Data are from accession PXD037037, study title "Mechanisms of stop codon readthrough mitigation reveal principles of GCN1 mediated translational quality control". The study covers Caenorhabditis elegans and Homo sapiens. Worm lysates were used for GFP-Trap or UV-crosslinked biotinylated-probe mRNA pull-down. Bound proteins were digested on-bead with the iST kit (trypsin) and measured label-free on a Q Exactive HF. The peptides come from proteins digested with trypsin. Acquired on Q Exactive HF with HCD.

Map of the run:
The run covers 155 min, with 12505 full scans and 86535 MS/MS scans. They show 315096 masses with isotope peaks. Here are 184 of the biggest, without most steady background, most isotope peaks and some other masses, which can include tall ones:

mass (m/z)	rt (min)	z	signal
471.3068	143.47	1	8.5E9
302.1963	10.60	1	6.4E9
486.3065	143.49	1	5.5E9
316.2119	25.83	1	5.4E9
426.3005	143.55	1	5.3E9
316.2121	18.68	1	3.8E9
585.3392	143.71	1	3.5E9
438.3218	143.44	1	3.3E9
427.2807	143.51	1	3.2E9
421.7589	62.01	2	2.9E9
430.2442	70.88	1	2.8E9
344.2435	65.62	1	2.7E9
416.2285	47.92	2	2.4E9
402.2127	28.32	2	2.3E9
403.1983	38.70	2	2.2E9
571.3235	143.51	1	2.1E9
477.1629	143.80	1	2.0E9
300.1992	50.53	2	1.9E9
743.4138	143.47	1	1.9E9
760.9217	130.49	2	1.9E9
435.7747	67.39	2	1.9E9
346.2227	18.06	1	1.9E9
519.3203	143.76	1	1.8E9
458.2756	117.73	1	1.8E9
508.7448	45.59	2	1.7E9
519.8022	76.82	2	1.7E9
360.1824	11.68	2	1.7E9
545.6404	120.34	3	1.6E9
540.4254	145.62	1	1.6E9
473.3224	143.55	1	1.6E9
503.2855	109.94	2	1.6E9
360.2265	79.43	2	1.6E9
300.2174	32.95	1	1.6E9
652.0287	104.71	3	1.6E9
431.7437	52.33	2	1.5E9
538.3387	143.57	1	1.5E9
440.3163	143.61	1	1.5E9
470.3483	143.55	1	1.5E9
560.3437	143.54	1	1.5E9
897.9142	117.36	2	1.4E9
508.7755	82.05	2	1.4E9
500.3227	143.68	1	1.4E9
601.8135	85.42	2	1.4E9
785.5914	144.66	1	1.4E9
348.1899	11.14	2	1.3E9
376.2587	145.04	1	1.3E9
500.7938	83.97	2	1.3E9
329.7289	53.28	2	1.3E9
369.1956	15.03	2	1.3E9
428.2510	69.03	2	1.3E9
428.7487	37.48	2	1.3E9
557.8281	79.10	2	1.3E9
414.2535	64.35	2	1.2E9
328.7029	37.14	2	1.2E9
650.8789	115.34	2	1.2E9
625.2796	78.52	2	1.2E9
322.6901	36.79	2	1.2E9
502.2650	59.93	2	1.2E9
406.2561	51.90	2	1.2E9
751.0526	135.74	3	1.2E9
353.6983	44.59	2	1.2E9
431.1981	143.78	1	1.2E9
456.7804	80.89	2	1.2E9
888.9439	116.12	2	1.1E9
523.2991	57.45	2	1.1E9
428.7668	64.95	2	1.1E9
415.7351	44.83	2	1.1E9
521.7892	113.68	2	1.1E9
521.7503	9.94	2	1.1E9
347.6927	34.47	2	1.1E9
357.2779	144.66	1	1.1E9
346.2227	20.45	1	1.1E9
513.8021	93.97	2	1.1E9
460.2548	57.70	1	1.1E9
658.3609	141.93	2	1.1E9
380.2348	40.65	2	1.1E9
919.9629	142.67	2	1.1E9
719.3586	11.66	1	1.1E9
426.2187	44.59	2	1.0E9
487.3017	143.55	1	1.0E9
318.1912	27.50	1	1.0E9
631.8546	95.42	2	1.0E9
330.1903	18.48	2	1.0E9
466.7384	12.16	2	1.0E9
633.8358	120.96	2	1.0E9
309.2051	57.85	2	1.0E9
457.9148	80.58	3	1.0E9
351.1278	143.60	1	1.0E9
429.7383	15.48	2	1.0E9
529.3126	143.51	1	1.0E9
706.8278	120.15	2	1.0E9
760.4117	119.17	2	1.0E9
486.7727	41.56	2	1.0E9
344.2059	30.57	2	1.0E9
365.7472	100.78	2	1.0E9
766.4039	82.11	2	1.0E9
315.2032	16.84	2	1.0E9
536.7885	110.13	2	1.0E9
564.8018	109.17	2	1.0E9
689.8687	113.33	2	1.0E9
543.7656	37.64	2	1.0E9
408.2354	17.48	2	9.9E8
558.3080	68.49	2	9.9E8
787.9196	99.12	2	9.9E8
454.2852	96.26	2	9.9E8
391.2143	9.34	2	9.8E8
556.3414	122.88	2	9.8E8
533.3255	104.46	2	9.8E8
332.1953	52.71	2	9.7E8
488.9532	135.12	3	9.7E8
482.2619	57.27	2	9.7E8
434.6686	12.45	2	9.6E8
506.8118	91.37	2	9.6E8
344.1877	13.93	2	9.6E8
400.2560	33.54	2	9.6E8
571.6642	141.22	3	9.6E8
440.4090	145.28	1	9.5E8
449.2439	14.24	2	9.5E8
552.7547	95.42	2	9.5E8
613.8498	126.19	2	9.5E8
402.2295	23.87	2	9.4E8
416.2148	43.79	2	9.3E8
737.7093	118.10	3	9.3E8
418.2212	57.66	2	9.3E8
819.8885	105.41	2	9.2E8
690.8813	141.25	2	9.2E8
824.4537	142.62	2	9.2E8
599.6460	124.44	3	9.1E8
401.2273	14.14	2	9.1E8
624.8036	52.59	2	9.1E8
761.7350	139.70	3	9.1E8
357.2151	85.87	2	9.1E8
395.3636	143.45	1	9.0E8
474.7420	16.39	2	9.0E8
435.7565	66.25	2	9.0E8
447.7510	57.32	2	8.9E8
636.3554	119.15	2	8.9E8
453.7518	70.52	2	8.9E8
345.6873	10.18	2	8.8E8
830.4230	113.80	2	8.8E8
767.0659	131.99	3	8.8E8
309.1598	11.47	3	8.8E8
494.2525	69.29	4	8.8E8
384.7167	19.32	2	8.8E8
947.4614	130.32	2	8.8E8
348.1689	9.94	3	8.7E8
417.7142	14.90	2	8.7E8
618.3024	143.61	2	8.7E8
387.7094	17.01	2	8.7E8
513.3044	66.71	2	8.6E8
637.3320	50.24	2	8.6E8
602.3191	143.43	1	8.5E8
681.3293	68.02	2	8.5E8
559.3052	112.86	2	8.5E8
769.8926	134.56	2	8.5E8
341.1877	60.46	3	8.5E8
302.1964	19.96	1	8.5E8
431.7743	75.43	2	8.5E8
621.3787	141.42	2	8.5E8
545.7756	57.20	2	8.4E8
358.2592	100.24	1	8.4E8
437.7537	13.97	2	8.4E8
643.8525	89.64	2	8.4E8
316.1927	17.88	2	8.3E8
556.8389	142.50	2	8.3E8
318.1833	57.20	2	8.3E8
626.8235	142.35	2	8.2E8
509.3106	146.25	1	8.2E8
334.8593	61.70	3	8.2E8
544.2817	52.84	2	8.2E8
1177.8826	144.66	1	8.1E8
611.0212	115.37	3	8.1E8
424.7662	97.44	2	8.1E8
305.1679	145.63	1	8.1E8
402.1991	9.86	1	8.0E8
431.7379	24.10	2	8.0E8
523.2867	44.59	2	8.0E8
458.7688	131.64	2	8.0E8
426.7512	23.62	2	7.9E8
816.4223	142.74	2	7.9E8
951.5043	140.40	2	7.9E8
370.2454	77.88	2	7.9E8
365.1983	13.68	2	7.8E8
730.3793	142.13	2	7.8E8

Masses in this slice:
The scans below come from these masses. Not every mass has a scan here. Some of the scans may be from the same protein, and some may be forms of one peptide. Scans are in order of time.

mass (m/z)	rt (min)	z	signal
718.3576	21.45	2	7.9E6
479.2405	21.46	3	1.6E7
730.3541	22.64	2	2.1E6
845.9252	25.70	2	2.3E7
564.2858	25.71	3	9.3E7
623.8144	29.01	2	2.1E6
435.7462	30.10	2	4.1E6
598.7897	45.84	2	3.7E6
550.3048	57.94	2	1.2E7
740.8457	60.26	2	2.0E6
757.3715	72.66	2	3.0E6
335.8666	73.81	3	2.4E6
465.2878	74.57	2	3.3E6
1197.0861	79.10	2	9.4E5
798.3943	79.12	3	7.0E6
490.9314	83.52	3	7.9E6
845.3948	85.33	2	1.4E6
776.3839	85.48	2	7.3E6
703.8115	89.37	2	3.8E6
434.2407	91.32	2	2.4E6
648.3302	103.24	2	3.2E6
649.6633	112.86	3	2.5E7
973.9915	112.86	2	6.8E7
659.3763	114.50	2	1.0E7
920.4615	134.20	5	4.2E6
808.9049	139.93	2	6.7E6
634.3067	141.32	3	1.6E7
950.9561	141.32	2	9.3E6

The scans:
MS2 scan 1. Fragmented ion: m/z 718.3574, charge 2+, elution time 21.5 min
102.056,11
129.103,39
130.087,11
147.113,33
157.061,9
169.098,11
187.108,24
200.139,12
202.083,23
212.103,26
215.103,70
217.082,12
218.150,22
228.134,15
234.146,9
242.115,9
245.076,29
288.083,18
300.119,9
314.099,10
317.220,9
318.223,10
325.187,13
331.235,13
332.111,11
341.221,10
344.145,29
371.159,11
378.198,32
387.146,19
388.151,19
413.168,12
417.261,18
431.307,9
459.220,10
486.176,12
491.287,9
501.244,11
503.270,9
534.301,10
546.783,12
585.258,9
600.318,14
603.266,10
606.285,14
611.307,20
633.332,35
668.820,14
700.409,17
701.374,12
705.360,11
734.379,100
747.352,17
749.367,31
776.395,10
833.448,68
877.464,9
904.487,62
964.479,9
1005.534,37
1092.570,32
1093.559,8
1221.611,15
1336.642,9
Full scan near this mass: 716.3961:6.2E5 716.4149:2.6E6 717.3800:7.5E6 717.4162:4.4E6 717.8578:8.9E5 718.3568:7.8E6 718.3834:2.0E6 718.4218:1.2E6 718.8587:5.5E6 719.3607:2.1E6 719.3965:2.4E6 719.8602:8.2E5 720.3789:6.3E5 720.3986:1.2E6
Interpretation: VDESTAVTSENRK
Match confidence: near certain, 99%
Next best: -
Protein: Nucleolar protein 16 (CELE_F49E2.5, A0A4V0IJD5)
Ions assigned: 734.379 is y6, 215.103 is b2, 833.448 is y7, 904.487 is y8, 129.103 is y1-H2O, 1005.534 is y9, 633.332 is y5, 147.113 is y1, 1092.570 is y10, 344.145 is b3, 245.076 is internal DE, 187.108 is a2, 611.307 is y11++, 417.261 is y3, 1221.611 is y11, 668.820 is y12++, 413.168 is b4-H2O, 546.783 is y10++, 217.082 is internal ES, 102.056 is Imm-E, 332.111 is internal DES, 130.087 is y1-NH3, 314.099 is internal DES-H2O, 603.266 is b6, 503.270 is y9++, 1336.642 is y12

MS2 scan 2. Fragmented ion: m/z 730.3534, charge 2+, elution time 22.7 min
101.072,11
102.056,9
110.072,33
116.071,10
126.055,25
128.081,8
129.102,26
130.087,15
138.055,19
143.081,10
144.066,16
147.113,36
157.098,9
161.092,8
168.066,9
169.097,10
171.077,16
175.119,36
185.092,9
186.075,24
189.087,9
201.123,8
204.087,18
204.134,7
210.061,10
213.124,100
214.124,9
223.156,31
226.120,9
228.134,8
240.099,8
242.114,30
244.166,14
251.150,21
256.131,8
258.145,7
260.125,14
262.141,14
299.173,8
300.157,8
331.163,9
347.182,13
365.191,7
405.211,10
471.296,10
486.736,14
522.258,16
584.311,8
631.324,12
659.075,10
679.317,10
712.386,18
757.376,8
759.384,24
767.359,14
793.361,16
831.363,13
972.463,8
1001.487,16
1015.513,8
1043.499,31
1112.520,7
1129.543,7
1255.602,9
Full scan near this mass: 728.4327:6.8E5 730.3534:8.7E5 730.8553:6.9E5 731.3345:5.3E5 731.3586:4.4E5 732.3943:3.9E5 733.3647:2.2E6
Interpretation: STAAQNQGAC(cam)GPAVK
Match confidence: near certain, 99%
Next best: -
Protein: 2-oxoacid dehydrogenase acyltransferase catalytic domain-containing protein (dlat-2, O45279)
Ions assigned: 147.113 is y1, 242.114 is b3-H2O, 129.102 is y1-H2O, 759.384 is y8, 1001.487 is y10, 171.077 is b2-H2O, 130.087 is y1-NH3, 260.125 is b3, 631.324 is y6, 101.072 is Imm-Q, 471.296 is y5, 331.163 is b4, 189.087 is b2, 226.120 is internal GPA, 161.092 is a2, 1129.543 is y11, 1112.520 is y11-NH3

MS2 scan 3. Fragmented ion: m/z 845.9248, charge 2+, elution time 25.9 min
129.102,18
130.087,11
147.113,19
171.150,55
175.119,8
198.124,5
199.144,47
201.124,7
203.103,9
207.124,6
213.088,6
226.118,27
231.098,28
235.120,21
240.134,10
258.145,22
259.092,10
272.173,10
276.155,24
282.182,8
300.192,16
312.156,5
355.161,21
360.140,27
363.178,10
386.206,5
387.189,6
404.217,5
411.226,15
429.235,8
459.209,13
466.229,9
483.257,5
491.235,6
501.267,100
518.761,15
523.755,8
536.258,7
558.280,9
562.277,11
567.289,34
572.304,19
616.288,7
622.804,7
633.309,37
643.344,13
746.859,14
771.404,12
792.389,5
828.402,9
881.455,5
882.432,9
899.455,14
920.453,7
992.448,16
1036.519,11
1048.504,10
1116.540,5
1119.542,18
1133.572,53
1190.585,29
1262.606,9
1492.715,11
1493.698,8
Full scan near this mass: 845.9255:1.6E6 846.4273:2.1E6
Interpretation: VVTEEPHQQAAPQEK
Match confidence: near certain, 99%
Next best: -
Protein: Nucleolar protein 16 (CELE_F49E2.5, A0A4V0IJD5)
Ions assigned: 501.267 is y4, 171.150 is a2, 1133.572 is y10, 199.144 is b2, 633.309 is internal PHQQAA, 567.289 is y10++, 1190.585 is b11, 231.098 is internal TE, 360.140 is internal TEE, 226.118 is internal PQ, 276.155 is y2, 258.145 is y2-H2O, 355.161 is internal PQE, 235.120 is internal PH, 147.113 is y1, 572.304 is y5, 1119.542 is b10, 129.102 is y1-H2O, 300.192 is b3, 518.761 is y9++, 411.226 is b4-H2O, 746.859 is y13++, 899.455 is y8, 643.344 is y6, 459.209 is internal VTEE, 771.404 is y7, 1036.519 is y9, 1492.715 is y13, 130.087 is y1-NH3, 562.277 is internal PHQQA, 363.178 is internal PHQ, 259.092 is internal EE, 240.134 is internal AAP, 1048.504 is b9, 558.280 is b5, 203.103 is internal TE-CO, 882.432 is y8-NH3, 1262.606 is y11, 282.182 is b3-H2O, 429.235 is b4, 920.453 is b8, 622.804 is y11-H2O++, 201.124 is internal VT, 491.235 is internal PHQQ, 207.124 is internal PH-CO, 213.088 is internal TE-H2O, 387.189 is y3-NH3, 386.206 is y7++, 404.217 is y3, 792.389 is b7, 1116.540 is y10-NH3, 483.257 is y4-H2O, 198.124 is internal PQ-CO, 881.455 is y8-H2O

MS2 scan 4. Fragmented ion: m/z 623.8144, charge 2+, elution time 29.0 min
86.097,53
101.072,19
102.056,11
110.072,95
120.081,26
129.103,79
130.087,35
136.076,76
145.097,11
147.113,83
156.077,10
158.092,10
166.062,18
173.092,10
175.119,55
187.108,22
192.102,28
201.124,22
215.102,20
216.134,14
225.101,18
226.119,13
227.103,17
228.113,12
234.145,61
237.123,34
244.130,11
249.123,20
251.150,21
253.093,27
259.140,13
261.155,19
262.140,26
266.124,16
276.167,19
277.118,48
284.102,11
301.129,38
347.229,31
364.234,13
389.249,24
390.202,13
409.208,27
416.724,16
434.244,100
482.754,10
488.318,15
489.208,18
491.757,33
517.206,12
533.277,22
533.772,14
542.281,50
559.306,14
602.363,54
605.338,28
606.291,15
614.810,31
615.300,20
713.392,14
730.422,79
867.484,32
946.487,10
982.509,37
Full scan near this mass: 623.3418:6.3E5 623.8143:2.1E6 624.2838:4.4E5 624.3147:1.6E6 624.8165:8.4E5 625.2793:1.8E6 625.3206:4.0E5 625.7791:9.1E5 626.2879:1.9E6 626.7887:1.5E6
Interpretation: YTDHQNVLTR
Match confidence: near certain, 99%
Next best: -
Protein: Protein containing ALS2cr12 (ALS2CR12) signature (pals-28, Q17468)
Ions assigned: 434.244 is y7++, 110.072 is Imm-H, 730.422 is y6, 136.076 is Imm-Y, 175.119 is y1, 602.363 is y5, 86.097 is Imm-L/I, 542.281 is y9++, 982.509 is y8, 237.123 is a2, 491.757 is y8++, 867.484 is y7, 614.810 is precursor-H2O++, 253.093 is internal DH, 389.249 is y3, 533.277 is y9-H2O++, 615.300 is precursor-NH3++, 276.167 is y2, 101.072 is Imm-Q, 489.208 is a4, 266.124 is internal HQ, 488.318 is y4, 533.772 is y9-NH3++, 713.392 is y6-NH3, 259.140 is y2-NH3, 517.206 is b4, 158.092 is y1-NH3, 482.754 is y8-H2O++

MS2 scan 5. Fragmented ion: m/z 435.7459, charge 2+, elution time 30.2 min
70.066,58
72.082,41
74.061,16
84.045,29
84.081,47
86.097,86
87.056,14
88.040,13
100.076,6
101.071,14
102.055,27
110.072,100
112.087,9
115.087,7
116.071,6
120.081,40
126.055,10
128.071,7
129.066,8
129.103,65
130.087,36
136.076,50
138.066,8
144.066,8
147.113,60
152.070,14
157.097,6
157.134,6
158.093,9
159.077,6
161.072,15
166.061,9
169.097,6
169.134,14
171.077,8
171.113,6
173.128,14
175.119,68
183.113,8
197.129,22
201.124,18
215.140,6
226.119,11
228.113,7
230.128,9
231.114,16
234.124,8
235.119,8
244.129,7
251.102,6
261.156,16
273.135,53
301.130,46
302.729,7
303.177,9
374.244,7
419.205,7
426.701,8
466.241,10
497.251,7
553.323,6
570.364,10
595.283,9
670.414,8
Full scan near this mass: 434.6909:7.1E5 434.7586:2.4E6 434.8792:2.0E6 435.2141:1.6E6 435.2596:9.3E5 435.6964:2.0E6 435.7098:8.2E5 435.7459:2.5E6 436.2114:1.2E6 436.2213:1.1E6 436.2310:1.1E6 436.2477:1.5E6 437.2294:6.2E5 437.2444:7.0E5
Interpretation: HYPVLNK
Match confidence: very likely, 95%
Next best: -
Protein: Integrin alpha ina-1 (ina-1, Q03600)
Ions assigned: 110.072 is Imm-H, 86.097 is Imm-L/I, 129.103 is y1-H2O, 147.113 is y1, 70.066 is Imm-P, 273.135 is a2, 136.076 is Imm-Y, 84.081 is Imm-K-NH3, 301.130 is b2, 72.082 is Imm-V, 130.087 is y1-NH3, 197.129 is internal PV, 261.156 is y2, 169.134 is internal PV-CO, 87.056 is Imm-N, 570.364 is y5, 374.244 is y3, 497.251 is b4, 244.129 is y2-NH3

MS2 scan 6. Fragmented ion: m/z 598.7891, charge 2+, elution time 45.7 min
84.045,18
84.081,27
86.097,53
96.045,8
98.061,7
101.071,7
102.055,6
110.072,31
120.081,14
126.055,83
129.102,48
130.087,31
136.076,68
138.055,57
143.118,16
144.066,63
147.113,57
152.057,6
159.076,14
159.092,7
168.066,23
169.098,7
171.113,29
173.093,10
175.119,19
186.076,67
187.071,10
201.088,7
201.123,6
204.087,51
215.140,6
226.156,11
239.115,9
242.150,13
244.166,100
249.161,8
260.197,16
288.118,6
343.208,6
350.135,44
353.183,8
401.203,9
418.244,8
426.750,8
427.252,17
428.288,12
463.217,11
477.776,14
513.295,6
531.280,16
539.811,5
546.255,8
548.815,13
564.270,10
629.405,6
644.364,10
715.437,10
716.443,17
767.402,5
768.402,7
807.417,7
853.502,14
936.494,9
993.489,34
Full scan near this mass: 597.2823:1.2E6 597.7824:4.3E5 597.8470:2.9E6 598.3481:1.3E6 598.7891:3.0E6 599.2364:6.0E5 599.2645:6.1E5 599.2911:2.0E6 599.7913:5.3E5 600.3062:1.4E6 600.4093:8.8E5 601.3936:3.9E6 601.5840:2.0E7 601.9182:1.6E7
Interpretation: no reliable match

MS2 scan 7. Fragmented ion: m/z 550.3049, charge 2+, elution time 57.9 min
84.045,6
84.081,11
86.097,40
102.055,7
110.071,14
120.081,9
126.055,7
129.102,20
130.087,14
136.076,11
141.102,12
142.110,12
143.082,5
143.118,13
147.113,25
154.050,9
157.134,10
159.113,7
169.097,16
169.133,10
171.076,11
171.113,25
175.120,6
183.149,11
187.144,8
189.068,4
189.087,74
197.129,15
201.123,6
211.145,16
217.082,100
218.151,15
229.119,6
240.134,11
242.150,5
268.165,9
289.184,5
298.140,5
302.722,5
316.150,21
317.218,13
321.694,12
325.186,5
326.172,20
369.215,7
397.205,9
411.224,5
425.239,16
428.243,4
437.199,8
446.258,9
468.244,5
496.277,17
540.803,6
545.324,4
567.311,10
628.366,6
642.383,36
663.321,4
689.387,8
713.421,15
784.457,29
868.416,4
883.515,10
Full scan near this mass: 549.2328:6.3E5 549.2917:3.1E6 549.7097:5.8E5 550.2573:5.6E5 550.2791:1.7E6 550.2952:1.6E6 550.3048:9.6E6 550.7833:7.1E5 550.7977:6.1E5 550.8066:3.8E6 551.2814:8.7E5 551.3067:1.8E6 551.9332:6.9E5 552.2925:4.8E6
Interpretation: SEVAAPVEVAK
Match confidence: near certain, 99%
Next best: -
Protein: Nucleolar protein 16 (CELE_F49E2.5, A0A4V0IJD5)
Ions assigned: 217.082 is b2, 189.087 is a2, 642.383 is y6, 784.457 is y8, 171.113 is internal VA, 147.113 is y1, 316.150 is b3, 326.172 is internal PVE, 129.102 is y1-H2O, 496.277 is internal PVEVA, 425.239 is internal PVEV, 169.097 is internal AP, 197.129 is internal PV, 713.421 is y7, 218.151 is y2, 130.087 is y1-NH3, 317.218 is y3, 143.118 is internal VA-CO, 321.694 is y6++, 141.102 is internal AP-CO, 84.081 is Imm-K-NH3, 240.134 is internal AAP, 169.133 is internal PV-CO, 883.515 is y9, 446.258 is y4, 268.165 is internal APV, 397.205 is internal APVE, 102.055 is Imm-E, 229.119 is internal EV, 201.123 is y2-NH3, 84.045 is Imm-E-H2O, 143.082 is internal AA, 242.150 is internal VAA, 298.140 is b3-H2O, 545.324 is y5

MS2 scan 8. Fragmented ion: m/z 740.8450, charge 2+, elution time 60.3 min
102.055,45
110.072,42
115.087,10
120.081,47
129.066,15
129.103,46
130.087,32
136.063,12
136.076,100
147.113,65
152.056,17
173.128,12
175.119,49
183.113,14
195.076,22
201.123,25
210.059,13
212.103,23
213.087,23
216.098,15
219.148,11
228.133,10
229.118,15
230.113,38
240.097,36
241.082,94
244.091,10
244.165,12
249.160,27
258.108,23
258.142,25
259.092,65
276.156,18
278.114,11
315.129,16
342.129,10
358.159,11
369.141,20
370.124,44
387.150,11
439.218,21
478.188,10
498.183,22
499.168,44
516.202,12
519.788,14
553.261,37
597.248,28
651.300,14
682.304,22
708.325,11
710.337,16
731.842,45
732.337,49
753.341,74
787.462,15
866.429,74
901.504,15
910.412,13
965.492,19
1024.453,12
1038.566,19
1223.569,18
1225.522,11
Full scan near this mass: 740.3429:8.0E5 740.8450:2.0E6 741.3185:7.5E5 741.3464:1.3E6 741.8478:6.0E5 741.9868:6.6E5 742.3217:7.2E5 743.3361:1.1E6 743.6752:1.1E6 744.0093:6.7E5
Interpretation: QEEEVIAENYEK
Match confidence: near certain, 99%
Next best: -
Protein: WW domain-containing protein (pqbp-1.1, O16786)
Ions assigned: 136.076 is Imm-Y, 241.082 is b2-NH3, 753.341 is y6, 866.429 is y7, 147.113 is y1, 259.092 is internal EE, 732.337 is precursor-NH3++, 129.103 is y1-H2O, 102.055 is Imm-E, 731.842 is precursor-H2O++, 499.168 is b4-NH3, 370.124 is b3-NH3, 230.113 is a2, 553.261 is y4, 240.097 is b2-H2O, 130.087 is y1-NH3, 597.248 is b5-H2O, 201.123 is internal EV-CO, 258.142 is y2-H2O, 258.108 is b2, 498.183 is b4-H2O, 682.304 is y5, 439.218 is y3, 369.141 is b3-H2O, 965.492 is y8, 276.156 is y2, 1223.569 is y10, 710.337 is b6-H2O, 315.129 is internal AEN, 229.118 is internal EV, 216.098 is internal EN-CO, 910.412 is b8-H2O, 1024.453 is b9-H2O, 387.150 is b3, 278.114 is internal NY, 358.159 is internal EEV, 244.091 is internal EN

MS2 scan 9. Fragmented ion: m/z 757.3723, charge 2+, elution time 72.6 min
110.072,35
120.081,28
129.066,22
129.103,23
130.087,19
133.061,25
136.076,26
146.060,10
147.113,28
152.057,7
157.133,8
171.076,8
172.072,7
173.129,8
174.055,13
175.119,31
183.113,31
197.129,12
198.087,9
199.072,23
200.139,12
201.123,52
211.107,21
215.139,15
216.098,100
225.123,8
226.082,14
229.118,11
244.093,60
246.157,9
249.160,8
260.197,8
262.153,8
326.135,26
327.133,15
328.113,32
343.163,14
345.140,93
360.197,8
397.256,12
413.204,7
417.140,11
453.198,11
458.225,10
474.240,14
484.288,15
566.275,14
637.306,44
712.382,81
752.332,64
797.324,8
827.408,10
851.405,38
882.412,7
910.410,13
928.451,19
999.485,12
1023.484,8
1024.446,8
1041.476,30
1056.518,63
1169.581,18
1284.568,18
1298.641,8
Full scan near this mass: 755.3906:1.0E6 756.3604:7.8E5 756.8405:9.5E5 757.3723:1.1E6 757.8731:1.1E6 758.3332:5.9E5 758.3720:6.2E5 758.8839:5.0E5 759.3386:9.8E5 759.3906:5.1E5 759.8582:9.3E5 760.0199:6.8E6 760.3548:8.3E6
Interpretation: TNELGATDPMSHIK
Match confidence: near certain, 99%
Next best: -
Protein: Patatin-like phospholipase domain-containing protein ZK370.4 (ZK370.4, Q02331)
Ions assigned: 216.098 is b2, 345.140 is b3, 712.382 is y6, 1056.518 is y10, 244.093 is internal NE, 110.072 is Imm-H, 328.113 is b3-NH3, 147.113 is y1, 129.103 is y1-H2O, 199.072 is b2-NH3, 129.066 is internal GA, 130.087 is y1-NH3, 928.451 is y8, 484.288 is y4, 327.133 is b3-H2O, 566.275 is internal PMSHI, 226.082 is internal NE-H2O, 999.485 is y9, 397.256 is y3, 458.225 is b4, 827.408 is y7, 198.087 is b2-H2O, 260.197 is y2, 1298.641 is y12

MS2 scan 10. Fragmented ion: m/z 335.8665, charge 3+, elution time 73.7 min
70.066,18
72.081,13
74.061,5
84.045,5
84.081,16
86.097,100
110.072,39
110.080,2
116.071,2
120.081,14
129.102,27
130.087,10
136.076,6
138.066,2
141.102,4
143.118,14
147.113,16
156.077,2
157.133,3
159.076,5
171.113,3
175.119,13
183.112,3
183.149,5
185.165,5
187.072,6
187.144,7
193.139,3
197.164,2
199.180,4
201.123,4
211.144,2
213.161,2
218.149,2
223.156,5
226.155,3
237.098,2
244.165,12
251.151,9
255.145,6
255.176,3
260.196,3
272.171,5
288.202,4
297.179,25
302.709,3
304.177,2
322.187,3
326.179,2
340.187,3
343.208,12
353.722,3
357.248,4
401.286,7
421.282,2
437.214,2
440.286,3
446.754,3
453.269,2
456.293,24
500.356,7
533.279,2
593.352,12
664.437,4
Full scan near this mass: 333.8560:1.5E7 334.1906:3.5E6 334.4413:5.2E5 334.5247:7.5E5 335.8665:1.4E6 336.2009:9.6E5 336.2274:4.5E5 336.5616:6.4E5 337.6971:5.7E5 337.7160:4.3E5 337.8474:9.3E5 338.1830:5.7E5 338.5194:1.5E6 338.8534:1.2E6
Interpretation: LDALHLAPR
Match confidence: near certain, 99%
Next best: -
Protein: ASD2 domain-containing protein (B0353.1, A8WFH0)
Ions assigned: 86.097 is Imm-L/I, 110.072 is Imm-H, 297.179 is y5++, 456.293 is y4, 70.066 is Imm-P, 175.119 is y1, 343.208 is y3, 593.352 is y5, 251.151 is internal LH, 255.145 is y2-NH3, 187.072 is internal DA, 223.156 is internal LH-CO, 159.076 is internal DA-CO, 272.171 is y2, 201.123 is a2, 322.187 is internal ALH, 446.754 is y8++, 353.722 is y6++, 437.214 is internal DALH, 326.179 is y3-NH3

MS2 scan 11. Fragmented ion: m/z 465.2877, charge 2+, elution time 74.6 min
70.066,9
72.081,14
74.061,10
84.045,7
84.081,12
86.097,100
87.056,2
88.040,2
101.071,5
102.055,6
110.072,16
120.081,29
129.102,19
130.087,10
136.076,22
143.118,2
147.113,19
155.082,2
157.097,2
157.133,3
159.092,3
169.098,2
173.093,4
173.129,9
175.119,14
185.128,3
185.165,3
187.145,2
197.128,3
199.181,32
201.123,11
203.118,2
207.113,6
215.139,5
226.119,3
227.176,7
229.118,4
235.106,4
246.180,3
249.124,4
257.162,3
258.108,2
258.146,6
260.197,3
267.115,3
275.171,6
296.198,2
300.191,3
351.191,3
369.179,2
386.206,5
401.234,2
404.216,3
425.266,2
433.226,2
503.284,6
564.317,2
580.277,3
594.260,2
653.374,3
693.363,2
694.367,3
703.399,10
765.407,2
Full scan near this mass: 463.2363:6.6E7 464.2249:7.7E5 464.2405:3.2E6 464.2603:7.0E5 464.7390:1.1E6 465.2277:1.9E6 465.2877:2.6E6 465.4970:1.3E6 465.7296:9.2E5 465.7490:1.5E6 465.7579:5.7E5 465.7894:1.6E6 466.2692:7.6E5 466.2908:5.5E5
Interpretation: LLSIVEQK
Match confidence: near certain, 98%
Next best: -
Protein: ASD2 domain-containing protein (B0353.1, A8WFH0)
Ions assigned: 86.097 is Imm-L/I, 199.181 is a2, 147.113 is y1, 129.102 is y1-H2O, 72.081 is Imm-V, 84.081 is Imm-K-NH3, 201.123 is internal LS, 703.399 is y6, 130.087 is y1-NH3, 173.129 is internal LS-CO, 227.176 is b2, 84.045 is Imm-E-H2O, 275.171 is y2, 503.284 is y4, 102.055 is Imm-E, 258.146 is y2-NH3, 386.206 is y3-H2O, 101.071 is Imm-Q, 229.118 is internal VE, 257.162 is y2-H2O, 404.216 is y3, 300.191 is internal SIV, 296.198 is b3-H2O, 258.108 is internal EQ

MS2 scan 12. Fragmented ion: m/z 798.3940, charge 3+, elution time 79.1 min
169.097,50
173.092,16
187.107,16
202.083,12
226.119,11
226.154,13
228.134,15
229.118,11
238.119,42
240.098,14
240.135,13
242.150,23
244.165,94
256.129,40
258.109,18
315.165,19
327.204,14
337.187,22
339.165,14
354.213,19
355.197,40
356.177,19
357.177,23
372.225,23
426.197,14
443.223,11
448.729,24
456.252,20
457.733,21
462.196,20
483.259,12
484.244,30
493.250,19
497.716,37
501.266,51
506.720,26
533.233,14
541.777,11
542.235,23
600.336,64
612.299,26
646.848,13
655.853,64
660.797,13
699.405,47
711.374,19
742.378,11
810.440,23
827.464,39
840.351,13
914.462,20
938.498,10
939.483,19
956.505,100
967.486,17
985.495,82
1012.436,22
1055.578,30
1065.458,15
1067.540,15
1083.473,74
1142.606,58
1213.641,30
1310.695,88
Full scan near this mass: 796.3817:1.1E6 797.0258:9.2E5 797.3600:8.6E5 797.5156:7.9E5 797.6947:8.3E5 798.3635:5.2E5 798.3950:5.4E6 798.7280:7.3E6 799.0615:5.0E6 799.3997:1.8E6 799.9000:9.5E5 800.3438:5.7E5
Interpretation: KKSES(ph)EATAAPASVEQVVEQPK
Match confidence: very likely, 90%
Next best: -
Protein: Nucleolar protein 16 (CELE_F49E2.5, A0A4V0IJD5)
Ions assigned: 956.505 is y8, 244.165 is y2, 1310.695 is y12, 985.495 is b10-H3PO4, 1083.473 is b10, 655.853 is y12++, 600.336 is y5, 1142.606 is y10, 501.266 is y4, 169.097 is internal AP, 699.405 is y6, 238.119 is internal PAS-H2O, 355.197 is y3-NH3, 256.129 is internal PAS, 827.464 is y7, 497.716 is b9-H2O++, 1055.578 is y9, 1213.641 is y11, 484.244 is y4-NH3, 506.720 is b9++, 612.299 is internal PASVEQ, 372.225 is y3, 810.440 is y7-NH3, 542.235 is b10++, 357.177 is internal VEQ, 1012.436 is b9, 457.733 is b9-H3PO4++, 914.462 is b9-H3PO4, 462.196 is b8-H2O++, 315.165 is internal ATAA, 939.483 is y8-NH3, 493.250 is b10-H3PO4++, 354.213 is y3-H2O, 258.109 is internal EQ, 173.092 is internal AT, 187.107 is internal SV, 228.134 is b4-H2O++, 1065.458 is b10-H2O, 240.098 is internal EQ-H2O, 339.165 is internal VEQ-H2O, 533.233 is b10-H2O++, 327.204 is b3-NH3, 840.351 is b7, 226.154 is y2-H2O, 646.848 is y12-H2O++, 240.135 is internal AAP, 660.797 is b13-H2O++, 483.259 is y4-H2O, 742.378 is b7-H3PO4, 226.119 is internal QP, 229.118 is internal VE, 541.777 is b11-H3PO4++, 938.498 is y8-H2O

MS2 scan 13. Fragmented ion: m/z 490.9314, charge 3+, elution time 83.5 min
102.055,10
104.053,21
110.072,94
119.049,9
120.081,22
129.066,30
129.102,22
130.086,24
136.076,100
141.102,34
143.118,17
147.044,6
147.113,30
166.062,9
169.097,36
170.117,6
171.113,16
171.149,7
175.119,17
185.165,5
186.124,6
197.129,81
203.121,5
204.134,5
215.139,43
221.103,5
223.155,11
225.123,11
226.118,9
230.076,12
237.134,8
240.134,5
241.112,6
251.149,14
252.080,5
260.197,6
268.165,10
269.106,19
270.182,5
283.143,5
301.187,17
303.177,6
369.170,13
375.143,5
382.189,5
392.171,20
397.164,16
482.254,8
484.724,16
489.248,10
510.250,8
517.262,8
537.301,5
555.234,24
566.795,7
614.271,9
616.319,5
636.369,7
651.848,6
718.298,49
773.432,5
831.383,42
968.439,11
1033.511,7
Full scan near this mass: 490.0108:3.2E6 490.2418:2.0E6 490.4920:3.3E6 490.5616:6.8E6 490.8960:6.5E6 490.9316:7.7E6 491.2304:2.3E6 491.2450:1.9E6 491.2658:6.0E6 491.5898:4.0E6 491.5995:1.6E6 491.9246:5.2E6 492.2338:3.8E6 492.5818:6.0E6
Interpretation: APAVVMEHVNYIK
Match confidence: near certain, 99%
Next best: -
Protein: Nucleolar protein 16 (CELE_F49E2.5, A0A4V0IJD5)
Ions assigned: 136.076 is Imm-Y, 110.072 is Imm-H, 169.097 is b2, 141.102 is a2, 147.113 is y1, 130.086 is y1-NH3, 129.102 is y1-H2O, 104.053 is Imm-M, 102.055 is Imm-E, 268.165 is internal PAV, 517.262 is y8++, 636.369 is y5, 1033.511 is y8, 566.795 is y9++, 651.848 is y11++, 260.197 is y2, 240.134 is b3, 537.301 is y4, 270.182 is internal AVV, 773.432 is y6

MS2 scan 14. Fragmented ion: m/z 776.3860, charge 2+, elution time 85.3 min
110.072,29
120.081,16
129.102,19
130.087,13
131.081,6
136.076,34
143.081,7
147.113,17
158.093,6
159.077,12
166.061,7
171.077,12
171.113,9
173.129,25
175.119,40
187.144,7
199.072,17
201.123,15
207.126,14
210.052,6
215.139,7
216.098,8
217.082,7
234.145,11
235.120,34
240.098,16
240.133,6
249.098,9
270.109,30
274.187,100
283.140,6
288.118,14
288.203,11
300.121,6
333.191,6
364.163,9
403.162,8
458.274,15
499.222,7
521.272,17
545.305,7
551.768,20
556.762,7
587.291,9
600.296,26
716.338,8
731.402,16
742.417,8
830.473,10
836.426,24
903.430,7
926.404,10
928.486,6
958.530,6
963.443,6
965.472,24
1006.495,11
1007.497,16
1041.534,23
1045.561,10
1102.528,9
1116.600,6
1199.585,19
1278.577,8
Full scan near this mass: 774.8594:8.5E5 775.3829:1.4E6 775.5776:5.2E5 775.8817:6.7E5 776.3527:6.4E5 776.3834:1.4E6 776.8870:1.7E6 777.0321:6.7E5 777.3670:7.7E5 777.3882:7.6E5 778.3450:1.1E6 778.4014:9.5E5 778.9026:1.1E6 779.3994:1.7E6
Interpretation: (pyro)-QQIPHEYQGVDVR
Match confidence: near certain, 99%
Next best: -
Protein: 2-oxoacid dehydrogenase acyltransferase catalytic domain-containing protein (dlat-2, O45279)
Ions assigned: 274.187 is y2, 175.119 is y1, 136.076 is Imm-Y, 235.120 is internal PH, 110.072 is Imm-H, 600.296 is y10++, 965.472 is y8, 836.426 is y7, 551.768 is y9++, 1199.585 is y10, 240.098 is b2, 207.126 is internal PH-CO, 587.291 is b5, 1102.528 is y9, 364.163 is internal PHE, 716.338 is b6, 1278.577 is b11, 545.305 is y5, 158.093 is y1-NH3

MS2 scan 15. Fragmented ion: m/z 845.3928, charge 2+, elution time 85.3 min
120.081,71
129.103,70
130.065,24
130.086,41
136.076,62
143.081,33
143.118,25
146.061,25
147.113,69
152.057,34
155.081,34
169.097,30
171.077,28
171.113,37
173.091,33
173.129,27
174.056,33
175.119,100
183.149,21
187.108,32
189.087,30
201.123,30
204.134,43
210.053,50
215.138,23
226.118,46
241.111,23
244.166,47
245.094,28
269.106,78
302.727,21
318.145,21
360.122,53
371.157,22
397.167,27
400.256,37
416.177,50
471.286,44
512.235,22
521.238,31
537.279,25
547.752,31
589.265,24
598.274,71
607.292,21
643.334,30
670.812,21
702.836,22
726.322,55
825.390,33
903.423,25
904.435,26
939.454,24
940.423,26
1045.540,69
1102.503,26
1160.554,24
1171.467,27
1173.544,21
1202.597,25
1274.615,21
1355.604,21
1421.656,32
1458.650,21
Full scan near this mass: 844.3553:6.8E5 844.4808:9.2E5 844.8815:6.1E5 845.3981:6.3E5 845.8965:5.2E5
Interpretation: GIDPM(ox)DPAAYGDAPVGK
Match confidence: very likely, 90%
Next best: -
Protein: WW domain-containing protein (pqbp-1.1, O16786)
Ions assigned: 129.103 is y1-H2O, 147.113 is y1, 1045.540 is y11, 136.076 is Imm-Y, 360.122 is internal DPM(ox), 471.286 is y5, 204.134 is y2, 130.086 is y1-NH3, 400.256 is y4, 171.113 is b2, 187.108 is y2-NH3, 643.334 is y7, 143.118 is a2, 1160.554 is y12, 702.836 is y14++

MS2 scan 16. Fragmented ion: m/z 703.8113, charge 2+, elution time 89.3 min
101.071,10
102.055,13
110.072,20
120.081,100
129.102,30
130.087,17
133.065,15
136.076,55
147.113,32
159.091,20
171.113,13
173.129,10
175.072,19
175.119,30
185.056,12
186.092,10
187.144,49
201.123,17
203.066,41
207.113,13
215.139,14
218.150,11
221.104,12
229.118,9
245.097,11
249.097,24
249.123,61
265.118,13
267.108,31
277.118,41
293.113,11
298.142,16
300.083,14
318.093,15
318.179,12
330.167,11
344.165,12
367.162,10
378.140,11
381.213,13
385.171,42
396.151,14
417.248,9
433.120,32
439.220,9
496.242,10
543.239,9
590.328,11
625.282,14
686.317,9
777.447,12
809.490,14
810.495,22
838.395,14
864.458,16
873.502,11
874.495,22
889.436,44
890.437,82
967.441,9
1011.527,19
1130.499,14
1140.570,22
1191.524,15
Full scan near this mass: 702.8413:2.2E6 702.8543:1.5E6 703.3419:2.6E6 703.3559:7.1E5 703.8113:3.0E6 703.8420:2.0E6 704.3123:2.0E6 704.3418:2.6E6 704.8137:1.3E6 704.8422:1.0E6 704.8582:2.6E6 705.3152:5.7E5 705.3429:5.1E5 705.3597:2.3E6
Interpretation: FEYENVEDYAK
Match confidence: near certain, 99%
Next best: -
Protein: Integrin alpha ina-1 (ina-1, Q03600)
Ions assigned: 120.081 is Imm-F, 249.123 is a2, 136.076 is Imm-Y, 277.118 is b2, 147.113 is y1, 129.102 is y1-H2O, 201.123 is y2-NH3, 130.087 is y1-NH3, 625.282 is y5, 838.395 is y7, 1130.499 is y9, 381.213 is y3, 102.055 is Imm-E, 218.150 is y2, 496.242 is y4, 967.441 is y8

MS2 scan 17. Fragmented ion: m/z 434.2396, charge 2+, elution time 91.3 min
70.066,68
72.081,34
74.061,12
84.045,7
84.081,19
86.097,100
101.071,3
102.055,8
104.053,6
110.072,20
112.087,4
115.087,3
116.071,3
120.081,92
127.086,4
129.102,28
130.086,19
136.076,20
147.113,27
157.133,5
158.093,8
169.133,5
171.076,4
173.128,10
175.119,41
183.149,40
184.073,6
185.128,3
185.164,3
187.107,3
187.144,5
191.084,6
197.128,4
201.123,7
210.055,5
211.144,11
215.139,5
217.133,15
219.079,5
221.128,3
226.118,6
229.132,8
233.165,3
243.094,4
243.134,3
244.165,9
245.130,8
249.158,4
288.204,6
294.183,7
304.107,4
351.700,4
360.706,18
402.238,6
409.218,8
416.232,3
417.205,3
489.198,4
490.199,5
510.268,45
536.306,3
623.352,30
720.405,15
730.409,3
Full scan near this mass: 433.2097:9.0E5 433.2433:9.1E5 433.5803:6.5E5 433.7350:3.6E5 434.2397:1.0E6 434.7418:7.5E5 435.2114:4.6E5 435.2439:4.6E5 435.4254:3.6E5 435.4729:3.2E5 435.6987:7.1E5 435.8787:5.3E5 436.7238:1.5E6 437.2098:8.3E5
Interpretation: FPITSFR
Match confidence: very likely, 90%
Next best: FPLTSFR (long shot, 5%)
I/L variants: identical fragment masses.
Protein: Patatin-like phospholipase domain-containing protein ZK370.4 (ZK370.4, Q02331) (or a close relative)
Ions assigned (first sequence): 86.097 is Imm-L/I, 120.081 is Imm-F, 70.066 is Imm-P, 510.268 is y4, 175.119 is y1, 183.149 is internal PI-CO, 623.352 is y5, 360.706 is y6++, 217.133 is a2, 720.405 is y6, 74.061 is Imm-T, 211.144 is internal PI, 158.093 is y1-NH3, 409.218 is y3, 245.130 is b2, 215.139 is internal IT, 187.144 is internal IT-CO, 197.128 is internal IT-H2O, 351.700 is y6-H2O++, 112.087 is Imm-R-NH3

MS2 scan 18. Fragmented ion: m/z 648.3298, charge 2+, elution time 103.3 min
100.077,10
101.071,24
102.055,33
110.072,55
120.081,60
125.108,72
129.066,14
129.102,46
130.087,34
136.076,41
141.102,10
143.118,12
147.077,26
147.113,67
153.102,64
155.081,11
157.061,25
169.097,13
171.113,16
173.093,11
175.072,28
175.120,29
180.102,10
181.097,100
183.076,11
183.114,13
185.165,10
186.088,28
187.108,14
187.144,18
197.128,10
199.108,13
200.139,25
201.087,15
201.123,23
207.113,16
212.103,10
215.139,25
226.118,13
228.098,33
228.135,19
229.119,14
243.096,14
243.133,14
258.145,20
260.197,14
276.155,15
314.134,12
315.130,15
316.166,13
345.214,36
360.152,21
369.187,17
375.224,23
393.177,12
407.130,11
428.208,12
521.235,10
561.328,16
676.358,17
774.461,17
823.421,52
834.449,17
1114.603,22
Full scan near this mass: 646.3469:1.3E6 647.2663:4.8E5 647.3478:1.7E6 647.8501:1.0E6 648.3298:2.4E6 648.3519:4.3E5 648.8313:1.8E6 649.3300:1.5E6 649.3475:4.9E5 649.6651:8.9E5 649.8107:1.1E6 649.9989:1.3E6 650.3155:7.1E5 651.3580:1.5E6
Interpretation: SSANIFDSVVEK
Match confidence: near certain, 99%
Next best: -
Protein: Integrin alpha ina-1 (ina-1, Q03600)
Ions assigned: 147.113 is y1, 120.081 is Imm-F, 823.421 is y7, 129.102 is y1-H2O, 130.087 is y1-NH3, 102.055 is Imm-E, 228.098 is b3-H2O, 175.072 is b2, 147.077 is a2, 157.061 is b2-H2O, 375.224 is y3, 360.152 is b4, 258.145 is y2-H2O, 676.358 is y6, 561.328 is y5, 276.155 is y2

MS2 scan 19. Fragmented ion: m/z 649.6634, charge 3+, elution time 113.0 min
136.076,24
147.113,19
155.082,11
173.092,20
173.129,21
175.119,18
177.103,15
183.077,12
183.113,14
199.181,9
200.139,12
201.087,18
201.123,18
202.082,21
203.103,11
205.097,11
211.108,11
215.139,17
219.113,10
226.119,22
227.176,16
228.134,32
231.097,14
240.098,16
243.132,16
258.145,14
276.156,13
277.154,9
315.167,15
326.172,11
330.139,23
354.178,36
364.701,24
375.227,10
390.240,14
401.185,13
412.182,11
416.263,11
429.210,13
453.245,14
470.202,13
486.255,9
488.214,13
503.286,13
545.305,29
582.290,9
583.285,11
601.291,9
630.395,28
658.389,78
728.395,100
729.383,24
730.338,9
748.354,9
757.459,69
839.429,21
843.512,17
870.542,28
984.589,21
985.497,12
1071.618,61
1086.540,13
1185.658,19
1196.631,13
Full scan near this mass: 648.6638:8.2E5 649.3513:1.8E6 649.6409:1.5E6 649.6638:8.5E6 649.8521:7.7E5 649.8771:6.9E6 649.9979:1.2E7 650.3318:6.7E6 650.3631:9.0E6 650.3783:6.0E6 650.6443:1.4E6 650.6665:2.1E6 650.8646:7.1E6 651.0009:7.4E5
Interpretation: EAFASLELTEQPQQVEK
Match confidence: near certain, 99%
Next best: -
Protein: Nucleolar protein 16 (CELE_F49E2.5, A0A4V0IJD5)
Ions assigned: 728.395 is y6, 354.178 is internal QPQ, 364.701 is y6++, 839.429 is y7-NH3, 173.092 is a2, 147.113 is y1, 201.087 is b2, 453.245 is internal PQQV, 258.145 is y2-H2O, 503.286 is y4, 1086.540 is y9, 401.185 is b4-H2O, 488.214 is b5-H2O, 276.156 is y2, 985.497 is y8, 183.077 is b2-H2O, 375.227 is y3, 748.354 is b7, 486.255 is y4-NH3, 582.290 is internal PQQVE, 730.338 is b7-H2O
Apparently also in the isolation window: INSNLVLEQLR (2+), giving 175.119 is y1, 228.134 is b2, 315.167 is b3, 416.263 is y3, 429.210 is b4, 545.305 is y4, 658.389 is y5, 757.459 is y6, 870.542 is y7, 984.589 is y8, 1071.618 is y9, 1185.658 is y10

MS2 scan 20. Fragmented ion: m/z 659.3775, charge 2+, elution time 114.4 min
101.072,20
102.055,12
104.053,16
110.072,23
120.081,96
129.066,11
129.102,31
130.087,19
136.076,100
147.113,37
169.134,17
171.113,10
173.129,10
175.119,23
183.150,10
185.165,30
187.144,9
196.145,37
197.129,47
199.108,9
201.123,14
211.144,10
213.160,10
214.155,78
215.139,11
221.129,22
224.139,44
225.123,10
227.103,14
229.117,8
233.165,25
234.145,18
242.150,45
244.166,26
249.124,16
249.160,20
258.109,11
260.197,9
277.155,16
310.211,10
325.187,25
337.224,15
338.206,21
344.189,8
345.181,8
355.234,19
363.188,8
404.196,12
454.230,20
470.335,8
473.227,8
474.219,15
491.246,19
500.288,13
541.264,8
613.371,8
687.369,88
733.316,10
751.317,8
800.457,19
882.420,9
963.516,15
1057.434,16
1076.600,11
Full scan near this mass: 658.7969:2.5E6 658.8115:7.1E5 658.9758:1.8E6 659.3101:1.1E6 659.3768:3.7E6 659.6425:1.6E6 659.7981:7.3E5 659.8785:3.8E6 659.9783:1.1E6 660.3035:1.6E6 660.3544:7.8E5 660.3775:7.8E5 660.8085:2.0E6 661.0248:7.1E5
Interpretation: QLIYLPVQESK
Match confidence: near certain, 99%
Next best: -
Protein: Integrin alpha ina-1 (ina-1, Q03600)
Ions assigned: 136.076 is Imm-Y, 687.369 is y6, 214.155 is a2, 197.129 is internal PV, 242.150 is b2, 224.139 is b2-H2O, 147.113 is y1, 129.102 is y1-H2O, 325.187 is internal PVQ, 338.206 is b3-NH3, 101.072 is a1, 249.160 is internal IY-CO, 454.230 is internal PVQE, 355.234 is b3, 800.457 is y7, 130.087 is y1-NH3, 491.246 is y4, 234.145 is y2, 169.134 is internal PV-CO, 277.155 is internal IY, 337.224 is b3-H2O, 474.219 is y4-NH3, 963.516 is y8, 500.288 is b4-H2O, 102.055 is Imm-E, 1076.600 is y9, 258.109 is internal QE, 211.144 is internal LP, 310.211 is internal LPV, 183.150 is internal LP-CO, 225.123 is b2-NH3, 613.371 is b5-H2O, 363.188 is y3, 541.264 is internal PVQES, 344.189 is y6++, 345.181 is y3-H2O

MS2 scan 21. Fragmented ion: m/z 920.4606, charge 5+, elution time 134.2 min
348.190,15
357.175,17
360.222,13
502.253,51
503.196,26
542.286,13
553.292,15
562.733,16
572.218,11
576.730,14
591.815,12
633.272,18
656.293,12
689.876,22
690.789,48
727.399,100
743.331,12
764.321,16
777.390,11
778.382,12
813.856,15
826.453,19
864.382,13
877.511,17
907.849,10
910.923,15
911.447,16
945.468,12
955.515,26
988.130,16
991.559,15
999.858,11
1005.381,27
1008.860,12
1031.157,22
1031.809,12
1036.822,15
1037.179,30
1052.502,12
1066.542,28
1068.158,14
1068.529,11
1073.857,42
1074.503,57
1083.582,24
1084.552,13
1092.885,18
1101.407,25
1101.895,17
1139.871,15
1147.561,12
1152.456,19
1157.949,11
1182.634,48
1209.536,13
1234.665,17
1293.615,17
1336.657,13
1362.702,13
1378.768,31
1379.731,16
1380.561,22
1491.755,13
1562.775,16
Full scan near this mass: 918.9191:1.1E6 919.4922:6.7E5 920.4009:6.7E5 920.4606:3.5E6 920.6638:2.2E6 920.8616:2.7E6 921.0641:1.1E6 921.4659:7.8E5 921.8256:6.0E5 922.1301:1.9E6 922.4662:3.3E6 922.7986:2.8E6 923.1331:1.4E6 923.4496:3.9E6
Interpretation: RPTADDSM(ox)DFLDFVTAKPEKPEQVVEEQPVVQEVPKPEEK via the M+1 peak
Match confidence: very likely, 85%
Next best: -
Protein: Nucleolar protein 16 (CELE_F49E2.5, A0A4V0IJD5)
Ions assigned: 727.399 is y6, 502.253 is y4, 690.789 is b12++, 1182.634 is y10, 1073.857 is b28+++, 1378.768 is y12, 1066.542 is y9-NH3, 1005.381 is b9, 955.515 is y8, 503.196 is b9++, 1083.582 is y9, 1031.157 is b27+++, 689.876 is y12++, 1380.561 is b12, 826.453 is y7, 1152.456 is b10, 633.272 is b11++, 357.175 is internal EQV, 764.321 is b13++, 988.130 is b26+++, 813.856 is b14++, 348.190 is internal FVT, 553.292 is internal PEQVV, 576.730 is b10++, 864.382 is b15++, 542.286 is y9++, 743.331 is b7, 591.815 is y10++, 656.293 is b6

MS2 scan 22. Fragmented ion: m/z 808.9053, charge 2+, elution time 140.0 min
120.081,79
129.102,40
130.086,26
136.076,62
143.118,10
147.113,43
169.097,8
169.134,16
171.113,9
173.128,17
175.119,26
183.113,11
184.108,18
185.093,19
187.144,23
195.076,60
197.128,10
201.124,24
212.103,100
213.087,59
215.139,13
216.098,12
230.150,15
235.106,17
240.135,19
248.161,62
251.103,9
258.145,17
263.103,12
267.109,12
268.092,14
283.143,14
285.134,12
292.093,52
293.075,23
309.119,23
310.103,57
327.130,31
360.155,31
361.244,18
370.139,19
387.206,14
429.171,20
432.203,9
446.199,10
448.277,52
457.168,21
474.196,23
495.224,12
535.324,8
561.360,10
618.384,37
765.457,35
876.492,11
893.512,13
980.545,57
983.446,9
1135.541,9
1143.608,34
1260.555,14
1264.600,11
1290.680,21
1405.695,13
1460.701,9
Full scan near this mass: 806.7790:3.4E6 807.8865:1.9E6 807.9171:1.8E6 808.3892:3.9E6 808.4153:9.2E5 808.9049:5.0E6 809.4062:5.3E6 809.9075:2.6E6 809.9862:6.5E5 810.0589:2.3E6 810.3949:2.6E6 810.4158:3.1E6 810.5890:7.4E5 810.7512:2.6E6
Interpretation: NPDFYSQFGLSITK
Match confidence: near certain, 99%
Next best: -
Protein: Integrin alpha ina-1 (ina-1, Q03600)
Ions assigned: 212.103 is b2, 120.081 is Imm-F, 248.161 is y2, 136.076 is Imm-Y, 195.076 is b2-NH3, 213.087 is internal PD, 310.103 is b3-NH3, 980.545 is y9, 448.277 is y4, 147.113 is y1, 129.102 is y1-H2O, 618.384 is y6, 765.457 is y7, 1143.608 is y10, 360.155 is internal PDF, 327.130 is b3, 130.086 is y1-NH3, 201.124 is internal LS, 309.119 is b3-H2O, 474.196 is b4, 187.144 is internal IT-CO, 1290.680 is y11, 457.168 is b4-NH3, 185.093 is internal PD-CO, 240.135 is internal GLS-H2O, 361.244 is y3, 184.108 is a2, 258.145 is internal GLS, 235.106 is internal DF-CO, 173.128 is internal LS-CO, 230.150 is y2-H2O, 215.139 is internal IT, 1405.695 is y12, 893.512 is y8, 263.103 is internal DF, 216.098 is internal SQ, 183.113 is internal LS-H2O, 876.492 is y8-NH3, 197.128 is internal IT-H2O, 561.360 is y5, 143.118 is internal GL-CO, 251.103 is internal YS, 171.113 is internal GL

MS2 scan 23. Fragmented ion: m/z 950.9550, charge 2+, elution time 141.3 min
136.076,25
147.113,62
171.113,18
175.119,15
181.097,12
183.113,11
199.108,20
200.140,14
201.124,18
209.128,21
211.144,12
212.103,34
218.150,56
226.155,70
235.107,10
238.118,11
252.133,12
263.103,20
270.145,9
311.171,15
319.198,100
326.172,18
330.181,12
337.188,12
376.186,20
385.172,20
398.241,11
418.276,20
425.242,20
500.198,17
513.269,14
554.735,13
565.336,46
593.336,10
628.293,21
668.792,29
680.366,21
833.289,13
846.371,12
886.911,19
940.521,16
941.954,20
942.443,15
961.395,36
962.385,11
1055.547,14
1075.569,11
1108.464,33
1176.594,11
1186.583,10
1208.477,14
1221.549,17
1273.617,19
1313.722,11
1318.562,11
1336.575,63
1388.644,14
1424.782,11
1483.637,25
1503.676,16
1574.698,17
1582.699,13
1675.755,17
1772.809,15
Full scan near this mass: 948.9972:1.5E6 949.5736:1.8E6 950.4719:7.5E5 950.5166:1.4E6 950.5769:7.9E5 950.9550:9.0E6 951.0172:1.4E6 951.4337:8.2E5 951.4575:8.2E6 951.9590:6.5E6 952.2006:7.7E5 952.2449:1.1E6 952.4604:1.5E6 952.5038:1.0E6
Interpretation: KPTADDSMDFLDFVTAK
Match confidence: near certain, 99%
Next best: -
Protein: Nucleolar protein 16 (CELE_F49E2.5, A0A4V0IJD5)
Ions assigned: 319.198 is y3, 226.155 is b2, 1336.575 is b12, 147.113 is y1, 218.150 is y2, 565.336 is y5, 961.395 is b9, 1108.464 is b10, 668.792 is b12++, 1483.637 is b13, 628.293 is b6, 680.366 is y6, 209.128 is b2-NH3, 941.954 is precursor-H2O++, 376.186 is internal DFL, 385.172 is internal PTAD, 199.108 is internal PT, 263.103 is internal DF, 1273.617 is y11, 886.911 is y16++, 201.124 is y2-NH3, 171.113 is internal PT-CO, 1574.698 is y14, 1675.755 is y15, 500.198 is internal PTADD, 1221.549 is b11, 940.521 is y8, 1503.676 is y13, 1772.809 is y16, 942.443 is precursor-NH3++, 1388.644 is y12, 513.269 is b5, 1055.547 is y9, 200.140 is y2-H2O, 1582.699 is b14, 554.735 is b10++, 252.133 is internal PTA-H2O, 846.371 is b8, 181.097 is internal PT-H2O, 1318.562 is b12-H2O, 398.241 is b4, 235.107 is internal DF-CO, 1186.583 is y10, 270.145 is internal PTA

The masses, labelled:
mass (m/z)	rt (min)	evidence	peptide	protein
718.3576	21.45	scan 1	VDESTAVTSENRK	Nucleolar protein 16 (A0A4V0IJD5)
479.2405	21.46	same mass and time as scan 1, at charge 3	VDESTAVTSENRK	Nucleolar protein 16 (A0A4V0IJD5)
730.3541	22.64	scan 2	STAAQNQGAC(cam)GPAVK	dlat-2
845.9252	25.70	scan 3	VVTEEPHQQAAPQEK	Nucleolar protein 16 (A0A4V0IJD5)
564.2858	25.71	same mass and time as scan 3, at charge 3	VVTEEPHQQAAPQEK	Nucleolar protein 16 (A0A4V0IJD5)
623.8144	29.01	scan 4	YTDHQNVLTR	pals-28
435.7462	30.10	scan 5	HYPVLNK	ina-1
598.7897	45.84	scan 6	not assigned	-
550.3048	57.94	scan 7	SEVAAPVEVAK	Nucleolar protein 16 (A0A4V0IJD5)
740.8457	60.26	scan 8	QEEEVIAENYEK	pqbp-1.1
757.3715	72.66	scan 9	TNELGATDPMSHIK	ZK370.4
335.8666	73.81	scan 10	LDALHLAPR	ASD2 domain-containing protein (A8WFH0)
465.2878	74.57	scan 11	LLSIVEQK	ASD2 domain-containing protein (A8WFH0)
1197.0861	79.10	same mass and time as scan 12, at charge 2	KKSES(ph)EATAAPASVEQVVEQPK	Nucleolar protein 16 (A0A4V0IJD5)
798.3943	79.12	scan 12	KKSES(ph)EATAAPASVEQVVEQPK	Nucleolar protein 16 (A0A4V0IJD5)
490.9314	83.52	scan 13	APAVVMEHVNYIK	Nucleolar protein 16 (A0A4V0IJD5)
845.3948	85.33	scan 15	GIDPM(ox)DPAAYGDAPVGK	pqbp-1.1
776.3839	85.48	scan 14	(pyro)-QQIPHEYQGVDVR	dlat-2
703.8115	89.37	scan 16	FEYENVEDYAK	ina-1
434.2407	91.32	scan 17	FPITSFR	ZK370.4 (or a close relative)
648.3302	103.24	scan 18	SSANIFDSVVEK	ina-1
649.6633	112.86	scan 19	EAFASLELTEQPQQVEK	Nucleolar protein 16 (A0A4V0IJD5)
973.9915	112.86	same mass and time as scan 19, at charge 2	EAFASLELTEQPQQVEK	Nucleolar protein 16 (A0A4V0IJD5)
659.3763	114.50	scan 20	QLIYLPVQESK	ina-1
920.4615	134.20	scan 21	RPTADDSM(ox)DFLDFVTAKPEKPEQVVEEQPVVQEVPKPEEK via the M+1 peak	Nucleolar protein 16 (A0A4V0IJD5)
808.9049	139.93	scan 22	NPDFYSQFGLSITK	ina-1
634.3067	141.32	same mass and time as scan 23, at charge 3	KPTADDSMDFLDFVTAK	Nucleolar protein 16 (A0A4V0IJD5)
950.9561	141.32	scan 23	KPTADDSMDFLDFVTAK	Nucleolar protein 16 (A0A4V0IJD5)

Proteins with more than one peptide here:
- Scans 1, 3, 7, 12, 13, 19, 21 and 23: 8 peptides of Nucleolar protein 16 (CELE_F49E2.5, A0A4V0IJD5). These scans cover residues 53-69, 221-257, 448-464, 468-491, 567-606 and 1179-1191 of its 1285 residues.
- Scans 2 and 14: 2 peptides of 2-oxoacid dehydrogenase acyltransferase catalytic domain-containing protein (dlat-2, O45279). These scans cover residues 12-26 and 121-133 of its 337 residues.
- Scans 5, 16, 18, 20 and 22: 5 peptides of Integrin alpha ina-1 (ina-1, Q03600). These scans cover residues 95-105, 224-235, 385-398, 598-608 and 642-648 of its 1139 residues.
- Scans 8 and 15: 2 peptides of WW domain-containing protein (pqbp-1.1, O16786). These scans cover residues 19-30 and 218-234 of its 280 residues.
- Scans 9 and 17: 2 peptides of Patatin-like phospholipase domain-containing protein ZK370.4 (ZK370.4, Q02331). These scans cover residues 346-352 and 710-723 of its 1353 residues. 1 of the peptides could also come from a close relative.
- Scans 10 and 11: 2 peptides of ASD2 domain-containing protein (B0353.1, A8WFH0). These scans cover residues 298-305 and 423-431 of its 435 residues.